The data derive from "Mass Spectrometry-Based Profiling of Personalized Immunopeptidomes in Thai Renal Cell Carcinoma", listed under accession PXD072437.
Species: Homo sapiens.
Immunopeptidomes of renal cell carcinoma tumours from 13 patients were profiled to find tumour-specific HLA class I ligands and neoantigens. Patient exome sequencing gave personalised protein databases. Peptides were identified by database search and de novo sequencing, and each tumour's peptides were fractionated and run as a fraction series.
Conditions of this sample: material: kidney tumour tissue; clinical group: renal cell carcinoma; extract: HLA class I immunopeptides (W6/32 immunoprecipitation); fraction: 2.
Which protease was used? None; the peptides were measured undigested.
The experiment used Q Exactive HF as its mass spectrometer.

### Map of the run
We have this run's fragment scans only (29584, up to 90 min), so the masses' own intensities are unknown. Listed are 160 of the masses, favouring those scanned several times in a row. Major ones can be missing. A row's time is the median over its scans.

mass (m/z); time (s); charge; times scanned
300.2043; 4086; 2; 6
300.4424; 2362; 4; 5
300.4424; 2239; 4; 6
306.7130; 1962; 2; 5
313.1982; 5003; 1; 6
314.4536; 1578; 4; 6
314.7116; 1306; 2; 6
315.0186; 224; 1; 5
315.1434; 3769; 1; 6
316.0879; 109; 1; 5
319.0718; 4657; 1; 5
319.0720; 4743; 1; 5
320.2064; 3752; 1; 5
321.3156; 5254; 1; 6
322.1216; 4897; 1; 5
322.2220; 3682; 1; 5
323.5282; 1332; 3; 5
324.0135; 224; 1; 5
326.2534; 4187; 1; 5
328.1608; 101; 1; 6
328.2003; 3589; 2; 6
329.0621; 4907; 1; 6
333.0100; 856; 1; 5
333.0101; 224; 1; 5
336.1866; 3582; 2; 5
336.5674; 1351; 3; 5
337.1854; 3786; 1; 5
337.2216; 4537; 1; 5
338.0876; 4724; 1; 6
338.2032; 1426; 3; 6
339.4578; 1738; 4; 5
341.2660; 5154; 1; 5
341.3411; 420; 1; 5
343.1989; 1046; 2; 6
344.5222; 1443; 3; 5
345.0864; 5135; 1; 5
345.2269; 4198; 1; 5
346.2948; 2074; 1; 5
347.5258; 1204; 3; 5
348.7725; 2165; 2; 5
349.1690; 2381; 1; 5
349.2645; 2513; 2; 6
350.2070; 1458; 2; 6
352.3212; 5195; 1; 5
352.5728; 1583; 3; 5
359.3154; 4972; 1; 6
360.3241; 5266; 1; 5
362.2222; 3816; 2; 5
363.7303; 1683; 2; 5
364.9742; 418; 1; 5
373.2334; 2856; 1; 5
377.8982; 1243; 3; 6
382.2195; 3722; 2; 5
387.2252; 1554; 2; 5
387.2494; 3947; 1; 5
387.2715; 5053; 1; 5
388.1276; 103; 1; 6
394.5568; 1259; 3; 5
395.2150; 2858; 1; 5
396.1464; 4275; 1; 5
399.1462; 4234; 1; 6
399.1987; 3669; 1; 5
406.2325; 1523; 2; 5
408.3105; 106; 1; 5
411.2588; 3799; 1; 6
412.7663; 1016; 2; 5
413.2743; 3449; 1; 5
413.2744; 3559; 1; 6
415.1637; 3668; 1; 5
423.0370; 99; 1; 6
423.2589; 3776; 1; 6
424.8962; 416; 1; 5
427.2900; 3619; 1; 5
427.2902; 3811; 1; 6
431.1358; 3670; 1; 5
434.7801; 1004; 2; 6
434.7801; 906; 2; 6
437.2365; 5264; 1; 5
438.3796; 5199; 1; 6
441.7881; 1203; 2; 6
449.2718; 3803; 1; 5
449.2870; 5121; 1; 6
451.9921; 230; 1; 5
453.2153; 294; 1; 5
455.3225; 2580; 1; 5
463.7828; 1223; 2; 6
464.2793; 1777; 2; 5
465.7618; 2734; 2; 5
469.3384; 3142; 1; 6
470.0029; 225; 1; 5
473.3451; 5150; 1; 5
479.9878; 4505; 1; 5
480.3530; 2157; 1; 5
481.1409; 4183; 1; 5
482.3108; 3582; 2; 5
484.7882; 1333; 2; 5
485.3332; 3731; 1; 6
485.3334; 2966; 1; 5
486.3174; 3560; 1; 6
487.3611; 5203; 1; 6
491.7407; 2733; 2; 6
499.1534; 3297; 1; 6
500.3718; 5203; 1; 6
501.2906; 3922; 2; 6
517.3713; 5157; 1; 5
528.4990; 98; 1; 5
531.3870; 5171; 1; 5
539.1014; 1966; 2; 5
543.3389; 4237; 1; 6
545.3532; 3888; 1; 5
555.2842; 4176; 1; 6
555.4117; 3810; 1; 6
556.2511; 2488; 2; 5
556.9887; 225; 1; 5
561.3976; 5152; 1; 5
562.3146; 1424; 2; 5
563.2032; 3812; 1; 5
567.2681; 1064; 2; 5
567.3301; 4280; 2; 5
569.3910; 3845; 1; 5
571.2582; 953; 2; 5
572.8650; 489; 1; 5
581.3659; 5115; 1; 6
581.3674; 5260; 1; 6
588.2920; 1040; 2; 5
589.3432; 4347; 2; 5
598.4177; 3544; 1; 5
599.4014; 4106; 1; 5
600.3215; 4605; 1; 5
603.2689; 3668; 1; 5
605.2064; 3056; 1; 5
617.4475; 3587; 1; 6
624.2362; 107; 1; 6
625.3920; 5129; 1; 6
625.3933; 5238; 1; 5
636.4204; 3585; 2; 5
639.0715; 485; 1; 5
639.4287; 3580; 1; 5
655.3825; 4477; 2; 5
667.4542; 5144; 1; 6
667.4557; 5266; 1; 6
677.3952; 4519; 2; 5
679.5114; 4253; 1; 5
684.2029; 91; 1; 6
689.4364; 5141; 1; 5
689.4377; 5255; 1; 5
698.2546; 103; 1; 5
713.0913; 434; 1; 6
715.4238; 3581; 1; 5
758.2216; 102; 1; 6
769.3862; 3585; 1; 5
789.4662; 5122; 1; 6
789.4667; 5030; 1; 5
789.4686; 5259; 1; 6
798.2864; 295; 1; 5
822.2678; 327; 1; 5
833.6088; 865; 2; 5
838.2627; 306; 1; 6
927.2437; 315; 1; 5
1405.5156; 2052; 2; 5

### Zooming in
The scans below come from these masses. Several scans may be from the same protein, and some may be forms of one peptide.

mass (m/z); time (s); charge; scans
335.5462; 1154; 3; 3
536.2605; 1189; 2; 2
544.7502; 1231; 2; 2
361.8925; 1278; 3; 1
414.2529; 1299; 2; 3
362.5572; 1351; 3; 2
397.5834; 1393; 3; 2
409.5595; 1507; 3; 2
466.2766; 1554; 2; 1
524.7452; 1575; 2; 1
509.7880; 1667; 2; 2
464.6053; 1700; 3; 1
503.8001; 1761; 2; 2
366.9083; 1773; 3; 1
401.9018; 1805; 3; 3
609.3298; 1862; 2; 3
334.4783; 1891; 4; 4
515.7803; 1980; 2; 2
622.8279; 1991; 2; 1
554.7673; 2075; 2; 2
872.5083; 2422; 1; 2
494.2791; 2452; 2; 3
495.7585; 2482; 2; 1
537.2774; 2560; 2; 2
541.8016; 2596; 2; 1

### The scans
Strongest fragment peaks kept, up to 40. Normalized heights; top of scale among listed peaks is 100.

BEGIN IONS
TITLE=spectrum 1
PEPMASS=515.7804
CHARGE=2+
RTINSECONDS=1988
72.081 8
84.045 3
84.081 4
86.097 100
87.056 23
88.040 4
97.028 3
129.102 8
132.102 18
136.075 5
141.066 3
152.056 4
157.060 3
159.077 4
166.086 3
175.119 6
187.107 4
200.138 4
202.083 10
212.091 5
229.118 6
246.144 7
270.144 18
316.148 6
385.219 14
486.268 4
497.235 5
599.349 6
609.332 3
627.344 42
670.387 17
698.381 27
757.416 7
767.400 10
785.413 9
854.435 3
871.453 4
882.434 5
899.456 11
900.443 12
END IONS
Peptide: RIDEIASNL (0.99)
Explained peaks: y1 +L (132.102), y2 +N (246.144), b3 +RID (385.219), b5 +EI (627.344), b6 +A (698.381), b7 +S (785.413), b8 +N (899.456), y2-NH3 (229.118), y3-NH3 (316.148), b4-NH3 (497.235), b5-H2O (609.332), b7-H2O (767.400), b8-NH3 (882.434), a5 (599.349), a6 (670.387), a7 (757.416), int(AS-H2O) (141.066), int(AS) (159.077), int(SN) (202.083), immonium E-H2O (84.045), immonium L/I (86.097), immonium N (87.056), immonium D (88.040)

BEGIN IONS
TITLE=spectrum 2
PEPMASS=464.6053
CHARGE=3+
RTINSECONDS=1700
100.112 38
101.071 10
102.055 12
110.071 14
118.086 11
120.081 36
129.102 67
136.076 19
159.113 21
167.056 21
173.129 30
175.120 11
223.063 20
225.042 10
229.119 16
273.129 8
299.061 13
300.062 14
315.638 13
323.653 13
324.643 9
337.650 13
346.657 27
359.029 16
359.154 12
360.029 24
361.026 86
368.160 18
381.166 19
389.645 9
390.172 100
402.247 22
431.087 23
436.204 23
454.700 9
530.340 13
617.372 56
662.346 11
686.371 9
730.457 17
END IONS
Peptide: KQYELLSKNLR (0.99)
Explained peaks: y1 +R (175.120), y3 +NL (402.247), y4 +K (530.340), y5 +S (617.372), y6 +L (730.457), b5 (662.346), b2-H2O++ (120.081), immonium Q (101.071), immonium E (102.055), immonium Y (136.076)

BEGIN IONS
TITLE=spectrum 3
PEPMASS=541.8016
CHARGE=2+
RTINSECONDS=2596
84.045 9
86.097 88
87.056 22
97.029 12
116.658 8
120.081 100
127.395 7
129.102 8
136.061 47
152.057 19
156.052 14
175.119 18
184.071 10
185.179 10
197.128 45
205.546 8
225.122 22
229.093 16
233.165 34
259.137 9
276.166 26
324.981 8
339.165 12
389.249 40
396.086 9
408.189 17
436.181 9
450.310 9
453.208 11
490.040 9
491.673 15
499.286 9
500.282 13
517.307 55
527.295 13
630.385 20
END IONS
Peptide: (pyro)-QLNNIQITR (0.99)
Explained peaks: y1 +R (175.119), y2 +T (276.166), y3 +I (389.249), y4 +Q (517.307), y5 +I (630.385), b2 +(pyro)-QL (225.122), b3 +N (339.165), b4 +N (453.208), y2-NH3 (259.137), y4-NH3 (500.282), b4-NH3 (436.181), a1 (84.045), a2 (197.128), int(NN) (229.093), immonium L/I (86.097), immonium N (87.056)

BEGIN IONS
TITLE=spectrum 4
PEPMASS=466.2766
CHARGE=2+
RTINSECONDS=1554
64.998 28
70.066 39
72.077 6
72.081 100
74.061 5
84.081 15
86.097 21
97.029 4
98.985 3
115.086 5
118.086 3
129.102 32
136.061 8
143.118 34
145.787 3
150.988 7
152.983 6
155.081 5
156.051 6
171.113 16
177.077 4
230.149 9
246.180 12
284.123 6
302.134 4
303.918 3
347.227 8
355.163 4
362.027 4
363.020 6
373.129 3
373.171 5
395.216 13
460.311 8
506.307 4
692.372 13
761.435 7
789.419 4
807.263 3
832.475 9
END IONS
Peptide: VADSVLTKV (0.99)
Explained peaks: y1 +V (118.086), y2 +K (246.180), y3 +T (347.227), y4 +L (460.311), y7 +DSV (761.435), y8 +A (832.475), b2 +VA (171.113), b4 +DS (373.171), b4-H2O (355.163), a2 (143.118), int(TK) (230.149), int(DSV-H2O) (284.123), int(DSV) (302.134), immonium V (72.081), immonium T (74.061), immonium K-NH3 (84.081), immonium L/I (86.097)

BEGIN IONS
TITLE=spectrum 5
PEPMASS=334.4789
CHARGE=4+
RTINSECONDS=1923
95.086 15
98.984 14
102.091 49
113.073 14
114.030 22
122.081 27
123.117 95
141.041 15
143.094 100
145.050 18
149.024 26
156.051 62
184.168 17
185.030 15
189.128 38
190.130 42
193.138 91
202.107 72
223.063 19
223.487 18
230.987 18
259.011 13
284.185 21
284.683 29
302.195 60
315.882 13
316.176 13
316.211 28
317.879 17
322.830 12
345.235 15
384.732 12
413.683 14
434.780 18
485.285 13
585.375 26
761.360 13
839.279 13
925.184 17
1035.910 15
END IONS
Peptide: not identified

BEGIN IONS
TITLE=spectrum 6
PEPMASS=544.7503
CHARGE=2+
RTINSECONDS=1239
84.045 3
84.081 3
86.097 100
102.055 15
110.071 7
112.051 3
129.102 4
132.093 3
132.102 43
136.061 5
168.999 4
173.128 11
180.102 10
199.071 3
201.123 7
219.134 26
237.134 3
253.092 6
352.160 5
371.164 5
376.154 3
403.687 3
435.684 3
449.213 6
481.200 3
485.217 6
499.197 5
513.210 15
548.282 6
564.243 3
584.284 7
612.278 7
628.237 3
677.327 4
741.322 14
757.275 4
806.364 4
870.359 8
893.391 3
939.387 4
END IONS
Peptide: IM(ox)DHVEESL (0.99)
Explained peaks: y1 +L (132.102), y2 +S (219.134), b3 +IM(ox)D (376.154), b4 +H (513.210), b5 +V (612.278), b6 +E (741.322), b6++ (371.164), b7 +E (870.359), b7++ (435.684), y2-H2O (201.123), b4-CH4SO (449.213), b5-CH4SO (548.282), b7-CH4SO (806.364), b8-CH4SO (893.391), b8-H2O (939.387), a4 (485.217), a5 (584.284), int(HV) (237.134), int(DH) (253.092), int(DHV) (352.160), int(DHVE) (481.200), int(M(ox)DHV) (499.197), immonium E-H2O (84.045), immonium L/I (86.097), immonium E (102.055), immonium H (110.071)

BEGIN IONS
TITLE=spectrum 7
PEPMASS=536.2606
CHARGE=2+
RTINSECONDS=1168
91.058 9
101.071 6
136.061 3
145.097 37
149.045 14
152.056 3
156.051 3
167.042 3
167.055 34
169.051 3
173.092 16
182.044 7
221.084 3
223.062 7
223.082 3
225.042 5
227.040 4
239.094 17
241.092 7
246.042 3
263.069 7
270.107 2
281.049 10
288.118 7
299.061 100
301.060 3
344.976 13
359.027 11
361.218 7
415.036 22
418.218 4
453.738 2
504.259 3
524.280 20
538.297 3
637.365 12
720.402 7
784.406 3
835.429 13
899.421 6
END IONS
Peptide: TADM(ox)IYSRV (0.99)
Explained peaks: y3 +SRV (361.218), y4 +Y (524.280), y5 +I (637.365), y6 +M(ox) (784.406), y7 +D (899.421), b2 +TA (173.092), b3 +D (288.118), y6-CH4SO (720.402), y7-CH4SO (835.429), b3-H2O (270.107), a2 (145.097), p-CH4SO++ (504.259)

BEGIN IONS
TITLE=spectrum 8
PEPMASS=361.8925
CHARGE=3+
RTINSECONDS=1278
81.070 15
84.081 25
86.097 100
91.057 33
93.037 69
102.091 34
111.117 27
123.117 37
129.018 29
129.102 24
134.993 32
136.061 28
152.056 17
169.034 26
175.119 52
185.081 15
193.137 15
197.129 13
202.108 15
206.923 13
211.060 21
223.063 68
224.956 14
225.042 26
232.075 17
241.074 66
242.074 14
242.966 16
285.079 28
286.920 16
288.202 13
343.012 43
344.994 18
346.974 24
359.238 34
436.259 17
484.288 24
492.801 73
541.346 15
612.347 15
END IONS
Peptide: VLRDQLALR (0.99)
Explained peaks: y1 +R (175.119), y2 +L (288.202), y3 +A (359.238), y7++ (436.259), y8++ +L (492.801), b4 (484.288), b5 +Q (612.347), immonium L/I (86.097)

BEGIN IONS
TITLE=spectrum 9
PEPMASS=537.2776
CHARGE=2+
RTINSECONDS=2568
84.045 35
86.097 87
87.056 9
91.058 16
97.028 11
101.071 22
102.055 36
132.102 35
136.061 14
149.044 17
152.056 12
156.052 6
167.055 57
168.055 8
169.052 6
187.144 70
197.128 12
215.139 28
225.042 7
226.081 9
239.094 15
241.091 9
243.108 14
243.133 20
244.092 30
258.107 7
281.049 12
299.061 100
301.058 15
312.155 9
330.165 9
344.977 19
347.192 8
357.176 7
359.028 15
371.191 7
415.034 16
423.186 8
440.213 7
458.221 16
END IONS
Peptide: TLDQINQEL (0.98)
Explained peaks: y1 +L (132.102), b2 +TL (215.139), b3 +D (330.165), b4 +Q (458.221), y2-H2O (243.133), y3-H2O (371.191), b2-H2O (197.128), b3-H2O (312.155), b4-H2O (440.213), a2 (187.144), int(LDQ) (357.176), immonium E-H2O (84.045), immonium L/I (86.097), immonium N (87.056), immonium Q (101.071), immonium E (102.055)

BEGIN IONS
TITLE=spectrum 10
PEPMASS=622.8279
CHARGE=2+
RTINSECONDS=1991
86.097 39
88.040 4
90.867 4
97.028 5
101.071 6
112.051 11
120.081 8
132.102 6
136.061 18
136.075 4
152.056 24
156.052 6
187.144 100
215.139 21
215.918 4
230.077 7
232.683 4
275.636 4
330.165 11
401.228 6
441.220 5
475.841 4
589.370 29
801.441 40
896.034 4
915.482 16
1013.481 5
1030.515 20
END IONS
Peptide: TLDNPDSRTLL (0.99)
Explained peaks: y1 +L (132.102), y5 (589.370), y7 +PD (801.441), y7++ (401.228), y8 +N (915.482), y9 +D (1030.515), b2 +TL (215.139), b3 +D (330.165), y9-NH3 (1013.481), a2 (187.144), int(DN) (230.077), immonium L/I (86.097), immonium D (88.040)

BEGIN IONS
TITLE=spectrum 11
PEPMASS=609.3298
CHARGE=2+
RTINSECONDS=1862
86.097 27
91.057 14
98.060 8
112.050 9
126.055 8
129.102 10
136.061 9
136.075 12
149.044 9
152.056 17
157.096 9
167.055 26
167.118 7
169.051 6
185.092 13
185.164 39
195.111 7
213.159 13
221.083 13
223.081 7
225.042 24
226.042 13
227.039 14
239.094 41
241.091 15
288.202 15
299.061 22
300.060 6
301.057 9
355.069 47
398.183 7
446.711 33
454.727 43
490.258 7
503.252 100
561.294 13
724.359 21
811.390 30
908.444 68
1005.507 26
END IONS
Peptide: VLPPSYASDRL (0.99)
Explained peaks: y2 +RL (288.202), y4 +SD (490.258), y5 +A (561.294), y6 +Y (724.359), y7 +S (811.390), y8 +P (908.444), y8++ (454.727), y9 +P (1005.507), y9++ (503.252), b2 +VL (213.159), a2 (185.164), int(PS-CO) (157.096), int(PP-CO) (167.118), int(PS) (185.092), int(PP) (195.111), immonium L/I (86.097), immonium Y (136.075)

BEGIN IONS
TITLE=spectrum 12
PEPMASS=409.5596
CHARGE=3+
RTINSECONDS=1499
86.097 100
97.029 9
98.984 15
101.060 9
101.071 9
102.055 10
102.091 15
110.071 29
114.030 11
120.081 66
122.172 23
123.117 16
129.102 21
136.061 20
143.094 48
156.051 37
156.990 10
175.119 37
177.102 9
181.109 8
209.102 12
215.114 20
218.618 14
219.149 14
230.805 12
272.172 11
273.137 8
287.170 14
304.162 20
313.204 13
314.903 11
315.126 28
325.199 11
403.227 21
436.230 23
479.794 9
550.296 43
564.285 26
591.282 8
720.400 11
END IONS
Peptide: HAVQAGIFVER (0.99)
Explained peaks: y1 +R (175.119), y2 +E (304.162), y3 +V (403.227), y4 +F (550.296), y6 +GI (720.400), b2 +HA (209.102), b4 +VQ (436.230), b4++ (218.618), b6 +AG (564.285), a2 (181.109), immonium L/I (86.097), immonium Q (101.071), immonium E (102.055), immonium H (110.071), immonium F (120.081)

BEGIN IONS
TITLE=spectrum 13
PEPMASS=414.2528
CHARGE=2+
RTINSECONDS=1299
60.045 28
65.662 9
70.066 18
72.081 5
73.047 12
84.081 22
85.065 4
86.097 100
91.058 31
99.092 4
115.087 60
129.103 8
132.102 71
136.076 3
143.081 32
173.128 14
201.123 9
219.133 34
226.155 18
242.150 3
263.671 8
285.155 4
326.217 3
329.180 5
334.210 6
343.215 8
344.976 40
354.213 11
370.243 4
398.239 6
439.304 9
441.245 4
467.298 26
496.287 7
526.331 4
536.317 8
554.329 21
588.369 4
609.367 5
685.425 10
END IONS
Peptide: AAPKGALSL (0.99)
Explained peaks: y1 +L (132.102), y2 +S (219.133), y6 (588.369), y7 +P (685.425), y7++ (343.215), b2 +AA (143.081), b6 (496.287), b7 +L (609.367), y2-H2O (201.123), y7-H2O++ (334.210), a2 (115.087), int(PK) (226.155), int(GAL) (242.150), int(GALS) (329.180), int(APKG) (354.213), int(KGAL) (370.243), int(PKGAL) (467.298), int(PKGALS) (554.329), immonium S (60.045), immonium P (70.066), immonium K-NH3 (84.081), immonium L/I (86.097)

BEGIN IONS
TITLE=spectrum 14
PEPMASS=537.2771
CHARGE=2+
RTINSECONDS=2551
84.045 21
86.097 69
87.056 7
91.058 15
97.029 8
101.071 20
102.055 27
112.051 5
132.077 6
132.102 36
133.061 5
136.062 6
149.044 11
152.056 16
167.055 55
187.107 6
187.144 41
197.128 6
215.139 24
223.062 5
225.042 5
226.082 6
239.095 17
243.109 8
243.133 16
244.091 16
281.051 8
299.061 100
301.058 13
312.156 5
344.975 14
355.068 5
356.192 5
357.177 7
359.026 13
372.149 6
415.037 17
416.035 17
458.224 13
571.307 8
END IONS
Same precursor as scan 9 and at about the same time. The peaks in common include that scan's b2, b4 and y1.
Peptide: TLDQINQEL (0.99)
Explained peaks: y1 +L (132.102), b2 +TL (215.139), b4 +DQ (458.224), b5 +I (571.307), y2-H2O (243.133), b2-H2O (197.128), b3-H2O (312.156), a2 (187.144), int(QIN) (356.192), int(LDQ) (357.177), int(NQE) (372.149), immonium E-H2O (84.045), immonium L/I (86.097), immonium N (87.056), immonium Q (101.071), immonium E (102.055)

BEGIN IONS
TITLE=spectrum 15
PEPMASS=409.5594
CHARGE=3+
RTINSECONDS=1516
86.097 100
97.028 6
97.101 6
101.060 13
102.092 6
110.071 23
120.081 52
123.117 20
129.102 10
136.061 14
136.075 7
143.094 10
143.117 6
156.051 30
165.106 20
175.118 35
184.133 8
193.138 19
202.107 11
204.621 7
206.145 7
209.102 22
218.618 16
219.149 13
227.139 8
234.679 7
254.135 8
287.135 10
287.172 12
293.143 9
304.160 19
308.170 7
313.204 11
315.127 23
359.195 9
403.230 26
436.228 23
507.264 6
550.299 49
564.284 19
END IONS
Same precursor as scan 12 and at about the same time. Shared peaks include scan 12's b2, b4, b4++, b6, y1, y2, y3 and y4.
Peptide: HAVQAGIFVER (0.99)
Explained peaks: y1 +R (175.118), y2 +E (304.160), y3 +V (403.230), y4 +F (550.299), b2 +HA (209.102), b3 +V (308.170), b4 +Q (436.228), b4++ (218.618), b5 +A (507.264), b5++ (254.135), b6 +G (564.284), y2-NH3 (287.135), immonium L/I (86.097), immonium H (110.071), immonium F (120.081)

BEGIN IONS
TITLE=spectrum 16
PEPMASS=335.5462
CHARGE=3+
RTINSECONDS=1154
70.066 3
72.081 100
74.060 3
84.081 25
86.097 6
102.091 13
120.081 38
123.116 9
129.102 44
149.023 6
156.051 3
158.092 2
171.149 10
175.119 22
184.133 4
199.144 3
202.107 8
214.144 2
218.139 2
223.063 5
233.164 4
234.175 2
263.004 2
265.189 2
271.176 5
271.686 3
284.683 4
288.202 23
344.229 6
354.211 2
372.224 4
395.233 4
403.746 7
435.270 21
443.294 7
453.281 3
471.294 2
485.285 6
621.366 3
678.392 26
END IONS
Peptide: VVKGSVFLR (0.99)
Explained peaks: y1 +R (175.119), y2 +L (288.202), y3 +F (435.270), y3++ (218.139), y5 +SV (621.366), y6 +G (678.392), y7++ +K (403.746), y8++ +V (453.281), b2 +VV (199.144), b5 +KGS (471.294), y1-NH3 (158.092), y2-NH3 (271.176), y7-NH3++ (395.233), a2 (171.149), a5 (443.294), int(VKGS) (372.224), immonium V (72.081), immonium K-NH3 (84.081), immonium L/I (86.097), immonium F (120.081)

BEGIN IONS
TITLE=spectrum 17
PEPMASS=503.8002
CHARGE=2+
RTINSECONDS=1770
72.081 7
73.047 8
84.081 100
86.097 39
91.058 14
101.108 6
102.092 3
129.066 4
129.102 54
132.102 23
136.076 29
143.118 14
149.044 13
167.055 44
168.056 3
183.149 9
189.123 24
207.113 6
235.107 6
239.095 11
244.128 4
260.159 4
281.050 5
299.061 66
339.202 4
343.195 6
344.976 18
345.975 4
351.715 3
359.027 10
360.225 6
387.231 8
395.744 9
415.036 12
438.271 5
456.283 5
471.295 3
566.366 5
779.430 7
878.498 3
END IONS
Peptide: KVDKLYAGL (0.99)
Explained peaks: y1 +L (132.102), y2 +G (189.123), y3 +A (260.159), y7 (779.430), y8 +V (878.498), b3 +KVD (343.195), b4 +K (471.295), b5-H2O (566.366), a1 (101.108), int(VDKL) (456.283), immonium V (72.081), immonium K-NH3 (84.081), immonium L/I (86.097), immonium Y (136.076)

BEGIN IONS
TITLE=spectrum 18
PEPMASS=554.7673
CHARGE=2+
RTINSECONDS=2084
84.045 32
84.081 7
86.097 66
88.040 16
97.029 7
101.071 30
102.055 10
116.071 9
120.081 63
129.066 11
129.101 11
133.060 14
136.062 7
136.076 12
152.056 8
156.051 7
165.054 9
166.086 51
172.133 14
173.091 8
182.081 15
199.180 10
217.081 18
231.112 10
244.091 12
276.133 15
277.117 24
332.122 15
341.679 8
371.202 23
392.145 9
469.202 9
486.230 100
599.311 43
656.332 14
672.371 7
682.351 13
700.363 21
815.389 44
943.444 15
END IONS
Peptide: SNGLNITDGAF (0.99)
Explained peaks: y1 +F (166.086), b5 (486.230), b6 +I (599.311), b7 +T (700.363), b8 +D (815.389), b10 +GA (943.444), y3-H2O (276.133), b5-NH3 (469.202), b7-H2O (682.351), int(GA-CO) (101.071), int(GA) (129.066), int(TD) (217.081), int(DGA) (244.091), immonium L/I (86.097), immonium D (88.040), immonium F (120.081)

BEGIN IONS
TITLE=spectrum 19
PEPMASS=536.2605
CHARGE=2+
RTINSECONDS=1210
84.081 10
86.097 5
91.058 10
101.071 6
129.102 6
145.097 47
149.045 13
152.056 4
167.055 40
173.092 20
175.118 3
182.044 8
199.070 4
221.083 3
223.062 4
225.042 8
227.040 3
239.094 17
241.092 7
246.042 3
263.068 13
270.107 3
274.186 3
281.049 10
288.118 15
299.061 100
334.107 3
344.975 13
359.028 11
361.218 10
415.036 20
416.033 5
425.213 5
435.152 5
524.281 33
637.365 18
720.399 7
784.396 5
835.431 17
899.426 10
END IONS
Same precursor as scan 7. Shared peaks include scan 7's b2, b3, y3, y4, y5, y6 and y7.
Peptide: TADM(ox)IYSRV (0.99)
Explained peaks: y2 +RV (274.186), y3 +S (361.218), y4 +Y (524.281), y5 +I (637.365), y6 +M(ox) (784.396), y7 +D (899.426), b2 +TA (173.092), b3 +D (288.118), b4 +M(ox) (435.152), y6-CH4SO (720.399), y7-CH4SO (835.431), b3-H2O (270.107), a2 (145.097), int(ADM(ox)) (334.107), immonium L/I (86.097)

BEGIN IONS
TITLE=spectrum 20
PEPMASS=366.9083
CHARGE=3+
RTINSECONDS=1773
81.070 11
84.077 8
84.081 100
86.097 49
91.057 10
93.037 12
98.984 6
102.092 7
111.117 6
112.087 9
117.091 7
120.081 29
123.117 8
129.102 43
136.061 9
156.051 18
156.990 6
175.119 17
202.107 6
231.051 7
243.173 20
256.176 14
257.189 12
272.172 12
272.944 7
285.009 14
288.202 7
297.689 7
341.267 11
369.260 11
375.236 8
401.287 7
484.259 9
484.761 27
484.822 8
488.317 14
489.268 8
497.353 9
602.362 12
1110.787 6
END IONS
Peptide: RVIKNSIRL (0.99)
Explained peaks: y2 +RL (288.202), y3 +I (401.287), y4 +S (488.317), y5 +N (602.362), b2 +RV (256.176), b3 +I (369.260), b4 +K (497.353), b2-NH3++ (120.081), b5-NH3++ (297.689), a3 (341.267), immonium K-NH3 (84.081), immonium L/I (86.097), immonium R-NH3 (112.087)

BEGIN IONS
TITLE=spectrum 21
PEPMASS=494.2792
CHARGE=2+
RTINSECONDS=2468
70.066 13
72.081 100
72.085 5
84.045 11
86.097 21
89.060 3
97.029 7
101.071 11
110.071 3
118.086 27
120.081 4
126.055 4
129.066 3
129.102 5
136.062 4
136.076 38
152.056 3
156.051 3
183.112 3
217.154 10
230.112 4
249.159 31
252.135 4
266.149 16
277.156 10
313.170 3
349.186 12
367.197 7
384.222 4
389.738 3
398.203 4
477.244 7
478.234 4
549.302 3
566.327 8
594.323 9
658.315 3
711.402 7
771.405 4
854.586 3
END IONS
Peptide: PPAPVDPPVV (0.50); else YLPPATQVV (0.10)
Another sequence also explains some of the peaks.
Explained peaks, assuming the first: y1 +V (118.086), y2 +V (217.154), b3 +PPA (266.149), b8 (771.405), immonium P (70.066), immonium V (72.081)

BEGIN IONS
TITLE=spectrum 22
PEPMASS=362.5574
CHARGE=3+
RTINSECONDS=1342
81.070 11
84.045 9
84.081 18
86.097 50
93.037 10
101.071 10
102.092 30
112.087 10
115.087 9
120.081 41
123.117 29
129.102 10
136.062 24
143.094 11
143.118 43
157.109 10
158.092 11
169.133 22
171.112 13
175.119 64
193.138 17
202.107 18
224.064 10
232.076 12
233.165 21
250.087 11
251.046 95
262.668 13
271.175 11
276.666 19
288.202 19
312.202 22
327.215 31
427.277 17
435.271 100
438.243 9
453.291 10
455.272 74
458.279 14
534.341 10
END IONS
Peptide: AVRQPVFLR (0.99)
Explained peaks: y1 +R (175.119), y2 +L (288.202), y3 +F (435.271), y4 +V (534.341), y7++ +RQP (458.279), b2 +AV (171.112), b3 +R (327.215), b4 +Q (455.272), b5++ +P (276.666), y1-H2O (157.109), y1-NH3 (158.092), y2-NH3 (271.175), b4-NH3 (438.243), a2 (143.118), a4 (427.277), immonium Q-NH3 (84.045), immonium L/I (86.097), immonium Q (101.071), immonium R-NH3 (112.087), immonium F (120.081)

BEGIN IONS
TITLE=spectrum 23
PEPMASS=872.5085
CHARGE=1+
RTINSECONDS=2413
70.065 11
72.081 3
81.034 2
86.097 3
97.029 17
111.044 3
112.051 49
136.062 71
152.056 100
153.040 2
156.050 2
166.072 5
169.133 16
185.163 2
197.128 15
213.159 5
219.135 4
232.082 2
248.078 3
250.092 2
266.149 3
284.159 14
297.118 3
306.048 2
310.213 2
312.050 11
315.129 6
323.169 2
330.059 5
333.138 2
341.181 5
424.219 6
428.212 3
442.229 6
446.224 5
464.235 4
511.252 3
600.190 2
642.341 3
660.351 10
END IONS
Peptide: LVPVSGTSL (0.90)
Explained peaks: y2 +SL (219.135), y5 +SGT (464.235), y7 +PV (660.351), b2 +LV (213.159), b3 +P (310.213), y5-H2O (446.224), y7-H2O (642.341), a2 (185.163), immonium P (70.065), immonium V (72.081), immonium L/I (86.097)

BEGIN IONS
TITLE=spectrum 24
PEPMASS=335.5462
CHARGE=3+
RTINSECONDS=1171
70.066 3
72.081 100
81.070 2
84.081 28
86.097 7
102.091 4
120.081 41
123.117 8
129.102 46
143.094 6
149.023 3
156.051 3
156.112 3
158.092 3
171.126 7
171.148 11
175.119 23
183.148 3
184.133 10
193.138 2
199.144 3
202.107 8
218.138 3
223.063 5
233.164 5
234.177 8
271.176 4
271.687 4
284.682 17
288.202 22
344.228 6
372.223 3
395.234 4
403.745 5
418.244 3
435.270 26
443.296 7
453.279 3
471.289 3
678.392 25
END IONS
The same precursor as scan 16 and at about the same time. The peaks in common include scan 16's b5, y1, y2, y3, y3++, y6, y7++ and y8++.
Peptide: VVKGSVFLR (0.99)
Explained peaks: y1 +R (175.119), y2 +L (288.202), y3 +F (435.270), y3++ (218.138), y6 +GSV (678.392), y7++ +K (403.745), y8++ +V (453.279), b2 +VV (199.144), b5 +KGS (471.289), y1-NH3 (158.092), y2-NH3 (271.176), y3-NH3 (418.244), y7-NH3++ (395.234), a2 (171.148), a5 (443.296), int(VKGS) (372.223), immonium V (72.081), immonium K-NH3 (84.081), immonium L/I (86.097), immonium F (120.081)

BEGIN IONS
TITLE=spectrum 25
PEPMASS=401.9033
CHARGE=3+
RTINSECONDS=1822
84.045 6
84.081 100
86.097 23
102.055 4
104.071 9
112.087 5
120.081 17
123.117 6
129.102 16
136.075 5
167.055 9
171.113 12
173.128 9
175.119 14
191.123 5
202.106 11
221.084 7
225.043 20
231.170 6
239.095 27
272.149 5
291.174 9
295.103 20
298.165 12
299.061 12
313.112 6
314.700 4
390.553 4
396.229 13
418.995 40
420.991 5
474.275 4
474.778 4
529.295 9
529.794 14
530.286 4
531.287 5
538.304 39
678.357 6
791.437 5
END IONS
Peptide: KQRLFENLR (0.99)
Explained peaks: y1 +R (175.119), y4 +ENL (531.287), y5 +F (678.357), y6 +L (791.437), y7++ +R (474.275), y8++ +Q (538.304), y8-H2O++ (529.295), y8-NH3++ (529.794), b2-H2O++ (120.081), immonium E-H2O (84.045), immonium K-NH3 (84.081), immonium L/I (86.097), immonium E (102.055), immonium R-NH3 (112.087), y7++ M+1 (474.778)

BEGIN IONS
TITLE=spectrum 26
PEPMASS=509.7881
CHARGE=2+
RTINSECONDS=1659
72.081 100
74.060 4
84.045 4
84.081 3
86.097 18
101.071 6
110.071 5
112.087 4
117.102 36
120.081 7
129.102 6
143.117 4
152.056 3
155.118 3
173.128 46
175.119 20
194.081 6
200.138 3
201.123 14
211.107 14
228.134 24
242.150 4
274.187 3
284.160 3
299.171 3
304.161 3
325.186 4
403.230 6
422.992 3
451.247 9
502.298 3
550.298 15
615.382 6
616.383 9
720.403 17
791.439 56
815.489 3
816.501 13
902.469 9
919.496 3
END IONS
Relative to scan 15, this peptide measures about 208.09 Da lighter. Recurring here: scan 15's y1, y2, y3 and y4. Shifted by that mass: scan 15's b4 to 228.134 (b2 here), b5 to 299.171 (b3 here).
Peptide: VQAGIFVER (0.99)
Explained peaks: y1 +R (175.119), y2 +E (304.161), y3 +V (403.230), y4 +F (550.298), y6 +GI (720.403), y7 +A (791.439), y8 +Q (919.496), b2 +VQ (228.134), b3 +A (299.171), y8-NH3 (902.469), y8-H2O++ (451.247), b2-NH3 (211.107), a2 (200.138), int(AGI) (242.150), immonium V (72.081), immonium E-H2O (84.045), immonium L/I (86.097), immonium Q (101.071), immonium R-NH3 (112.087), immonium F (120.081)

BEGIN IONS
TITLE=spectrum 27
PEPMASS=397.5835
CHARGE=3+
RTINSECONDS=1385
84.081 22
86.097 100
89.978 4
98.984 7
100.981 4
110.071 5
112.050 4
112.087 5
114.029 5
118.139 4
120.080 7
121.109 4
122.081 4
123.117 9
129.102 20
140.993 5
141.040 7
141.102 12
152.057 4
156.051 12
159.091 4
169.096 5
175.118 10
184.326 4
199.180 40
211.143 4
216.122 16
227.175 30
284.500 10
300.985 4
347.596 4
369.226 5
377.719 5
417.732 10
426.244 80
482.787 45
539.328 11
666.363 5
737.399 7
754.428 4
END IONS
Peptide: LLLPAASRPPR (0.99)
Explained peaks: y1 +R (175.118), y3 +PP (369.226), y7 (754.428), y7++ (377.719), y8++ +P (426.244), y8+++ (284.500), y9++ +L (482.787), y10++ +L (539.328), b2 +LL (227.175), y6-NH3 (666.363), y7-NH3 (737.399), y8-NH3++ (417.732), a2 (199.180), int(PA-CO) (141.102), int(PA) (169.096), int(LP) (211.143), immonium L/I (86.097), immonium R-NH3 (112.087)

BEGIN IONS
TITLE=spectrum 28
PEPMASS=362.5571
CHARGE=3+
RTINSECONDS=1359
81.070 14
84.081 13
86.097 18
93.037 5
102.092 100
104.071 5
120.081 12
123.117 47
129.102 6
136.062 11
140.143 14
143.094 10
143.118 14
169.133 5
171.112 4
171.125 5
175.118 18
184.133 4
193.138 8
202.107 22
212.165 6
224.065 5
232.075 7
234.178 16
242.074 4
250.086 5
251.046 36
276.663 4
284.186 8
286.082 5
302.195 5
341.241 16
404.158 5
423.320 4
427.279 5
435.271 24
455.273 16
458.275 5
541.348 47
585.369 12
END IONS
The same precursor as scan 22 and at about the same time. Recurring here: scan 22's b2, b4, b5++, y1, y3 and y7++.
Peptide: AVRQPVFLR (0.99)
Explained peaks: y1 +R (175.118), y3 +FL (435.271), y7++ (458.275), b2 +AV (171.112), b4 +RQ (455.273), b5++ +P (276.663), a2 (143.118), a4 (427.279), immonium L/I (86.097), immonium F (120.081)

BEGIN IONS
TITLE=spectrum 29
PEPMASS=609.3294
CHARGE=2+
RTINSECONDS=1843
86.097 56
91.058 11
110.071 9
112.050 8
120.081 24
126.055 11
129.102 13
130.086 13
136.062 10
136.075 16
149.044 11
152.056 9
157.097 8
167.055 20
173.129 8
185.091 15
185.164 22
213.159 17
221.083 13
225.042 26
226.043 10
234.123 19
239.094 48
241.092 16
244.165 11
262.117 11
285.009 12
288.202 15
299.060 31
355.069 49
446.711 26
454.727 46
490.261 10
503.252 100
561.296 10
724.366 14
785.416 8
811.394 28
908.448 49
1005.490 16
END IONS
Same precursor as scan 11 and at about the same time. Shared peaks include that scan's y4, y5, y6, y7, y8, y8++, y9 and y9++.
Peptide: VLPPSYASDRL (0.99)
Explained peaks: y2 +RL (288.202), y4 +SD (490.261), y5 +A (561.296), y6 +Y (724.366), y7 +S (811.394), y8 +P (908.448), y8++ (454.727), y9 +P (1005.490), y9++ (503.252), b2 +VL (213.159), a2 (185.164), int(PS-CO) (157.097), int(PS) (185.091), immonium L/I (86.097), immonium Y (136.075)

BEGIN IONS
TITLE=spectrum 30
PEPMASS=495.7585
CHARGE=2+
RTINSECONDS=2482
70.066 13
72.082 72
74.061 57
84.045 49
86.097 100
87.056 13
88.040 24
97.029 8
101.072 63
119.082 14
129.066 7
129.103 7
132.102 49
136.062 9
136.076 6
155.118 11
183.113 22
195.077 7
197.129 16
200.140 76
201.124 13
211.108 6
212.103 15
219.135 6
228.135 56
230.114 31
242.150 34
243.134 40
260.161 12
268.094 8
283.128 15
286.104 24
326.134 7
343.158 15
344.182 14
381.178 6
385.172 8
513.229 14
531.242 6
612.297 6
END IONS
Peptide: NLDSTVTQL (0.99)
Explained peaks: y1 +L (132.102), y2 +Q (260.161), b2 +NL (228.135), b3 +D (343.158), b5 +ST (531.242), y2-H2O (242.150), y2-NH3 (243.134), y3-NH3 (344.182), b2-NH3 (211.108), b3-NH3 (326.134), b5-H2O (513.229), b6-H2O (612.297), a1 (87.056), a2 (200.140), int(TV-H2O) (183.113), int(TV) (201.124), int(TQ-H2O) (212.103), int(TQ) (230.114), immonium V (72.082), immonium T (74.061), immonium Q-NH3 (84.045), immonium L/I (86.097), immonium D (88.040), immonium Q (101.072)

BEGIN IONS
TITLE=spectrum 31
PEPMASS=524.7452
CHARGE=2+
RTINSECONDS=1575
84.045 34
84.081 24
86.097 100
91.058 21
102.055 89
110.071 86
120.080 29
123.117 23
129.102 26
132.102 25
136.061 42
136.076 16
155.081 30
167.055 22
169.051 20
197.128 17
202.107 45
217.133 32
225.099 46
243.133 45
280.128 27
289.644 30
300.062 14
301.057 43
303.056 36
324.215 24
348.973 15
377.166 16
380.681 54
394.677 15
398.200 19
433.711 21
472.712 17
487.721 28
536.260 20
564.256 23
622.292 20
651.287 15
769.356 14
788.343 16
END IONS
Peptide: (pyro)-QAPFHSHEL (0.99)
Explained peaks: y1 +L (132.102), y3 +HE (398.200), y5 +HS (622.292), y6 +F (769.356), y7++ +P (433.711), b3 +(pyro)-QAP (280.128), b5 +FH (564.256), b6 +S (651.287), b7 +H (788.343), b7++ (394.677), y2-H2O (243.133), a1 (84.045), a2 (155.081), a5 (536.260), int(HS) (225.099), immonium L/I (86.097), immonium E (102.055), immonium H (110.071), immonium F (120.080)

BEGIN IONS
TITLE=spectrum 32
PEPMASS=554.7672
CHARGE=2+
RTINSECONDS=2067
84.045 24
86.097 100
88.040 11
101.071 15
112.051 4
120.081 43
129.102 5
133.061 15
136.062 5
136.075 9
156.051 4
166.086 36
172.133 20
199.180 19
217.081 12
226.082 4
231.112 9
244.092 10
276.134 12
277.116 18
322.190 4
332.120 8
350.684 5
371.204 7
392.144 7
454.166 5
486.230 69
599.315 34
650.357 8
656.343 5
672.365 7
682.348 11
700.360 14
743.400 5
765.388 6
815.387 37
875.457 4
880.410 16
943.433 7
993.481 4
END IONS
The same precursor as scan 18 and at about the same time. Shared peaks include that scan's b5, b6, b7, b8 and y1.
Peptide: SNGLNITDGAF (0.99)
Explained peaks: y1 +F (166.086), b5 (486.230), b6 +I (599.315), b7 +T (700.360), b8 +D (815.387), y3-H2O (276.134), b7-H2O (682.348), a7 (672.365), int(TD) (217.081), int(DGA) (244.092), immonium L/I (86.097), immonium D (88.040), immonium F (120.081)

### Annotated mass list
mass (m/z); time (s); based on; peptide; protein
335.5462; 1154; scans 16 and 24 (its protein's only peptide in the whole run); VVKGSVFLR; C4A (or a close relative) (rests on one peptide)
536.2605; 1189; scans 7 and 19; TADM(ox)IYSRV; RNF213
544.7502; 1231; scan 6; IM(ox)DHVEESL; BRAT1
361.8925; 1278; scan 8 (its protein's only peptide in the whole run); VLRDQLALR; GSDMD (rests on one peptide)
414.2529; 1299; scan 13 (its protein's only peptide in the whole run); AAPKGALSL; ZBTB7C (rests on one peptide)
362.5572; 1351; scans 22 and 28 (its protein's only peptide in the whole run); AVRQPVFLR; HECTD4 (rests on one peptide)
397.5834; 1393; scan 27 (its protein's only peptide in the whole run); LLLPAASRPPR; ESS2 (rests on one peptide)
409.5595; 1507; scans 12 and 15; HAVQAGIFVER; PDE1A (or a close relative)
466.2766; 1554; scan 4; VADSVLTKV; RNF213
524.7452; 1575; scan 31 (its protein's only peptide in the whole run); (pyro)-QAPFHSHEL; TNS3 (rests on one peptide)
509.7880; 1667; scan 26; VQAGIFVER; PDE1A (or a close relative)
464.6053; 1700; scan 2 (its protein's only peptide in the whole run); KQYELLSKNLR; SLFN5 (rests on one peptide)
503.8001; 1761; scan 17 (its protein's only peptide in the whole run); KVDKLYAGL; SPTBN1 (rests on one peptide)
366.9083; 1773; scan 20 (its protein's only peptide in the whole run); RVIKNSIRL; PAPOLG (rests on one peptide)
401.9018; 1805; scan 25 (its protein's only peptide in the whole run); KQRLFENLR; HDAC1 (or a close relative) (rests on one peptide)
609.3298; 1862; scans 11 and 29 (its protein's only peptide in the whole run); VLPPSYASDRL; ALKBH5 (rests on one peptide)
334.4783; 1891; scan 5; no label; -
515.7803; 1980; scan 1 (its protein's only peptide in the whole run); RIDEIASNL; ZNF462 (rests on one peptide)
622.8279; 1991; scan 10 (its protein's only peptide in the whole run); TLDNPDSRTLL; SMAD7 (rests on one peptide)
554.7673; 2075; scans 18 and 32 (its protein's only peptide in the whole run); SNGLNITDGAF; TLR8 (rests on one peptide)
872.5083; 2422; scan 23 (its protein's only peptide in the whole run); LVPVSGTSL; LRP1 (rests on one peptide)
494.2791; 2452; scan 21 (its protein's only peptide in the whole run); PPAPVDPPVV (only a guess); PHC3, if the peptide is right (rests on one peptide)
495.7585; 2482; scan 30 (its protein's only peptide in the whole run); NLDSTVTQL; GOLGB1 (rests on one peptide)
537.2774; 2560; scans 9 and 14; TLDQINQEL; RNF213
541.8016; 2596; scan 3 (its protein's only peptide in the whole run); (pyro)-QLNNIQITR; FBXO32 (rests on one peptide)

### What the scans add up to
- Scans 4, 7, 9, 14 and 19: 3 peptides of E3 ubiquitin-protein ligase RNF213 (RNF213, Q63HN8). These scans cover residues 1084-1092, 1392-1400 and 2456-2464 of its 5207 residues.
- Scans 12, 15 and 26: 2 peptides of Dual specificity calcium/calmodulin-dependent 3',5'-cyclic nucleotide phosphodiesterase 1A (PDE1A, P54750). These scans cover residues 123-133 of its 535 residues. Each could also come from a close relative.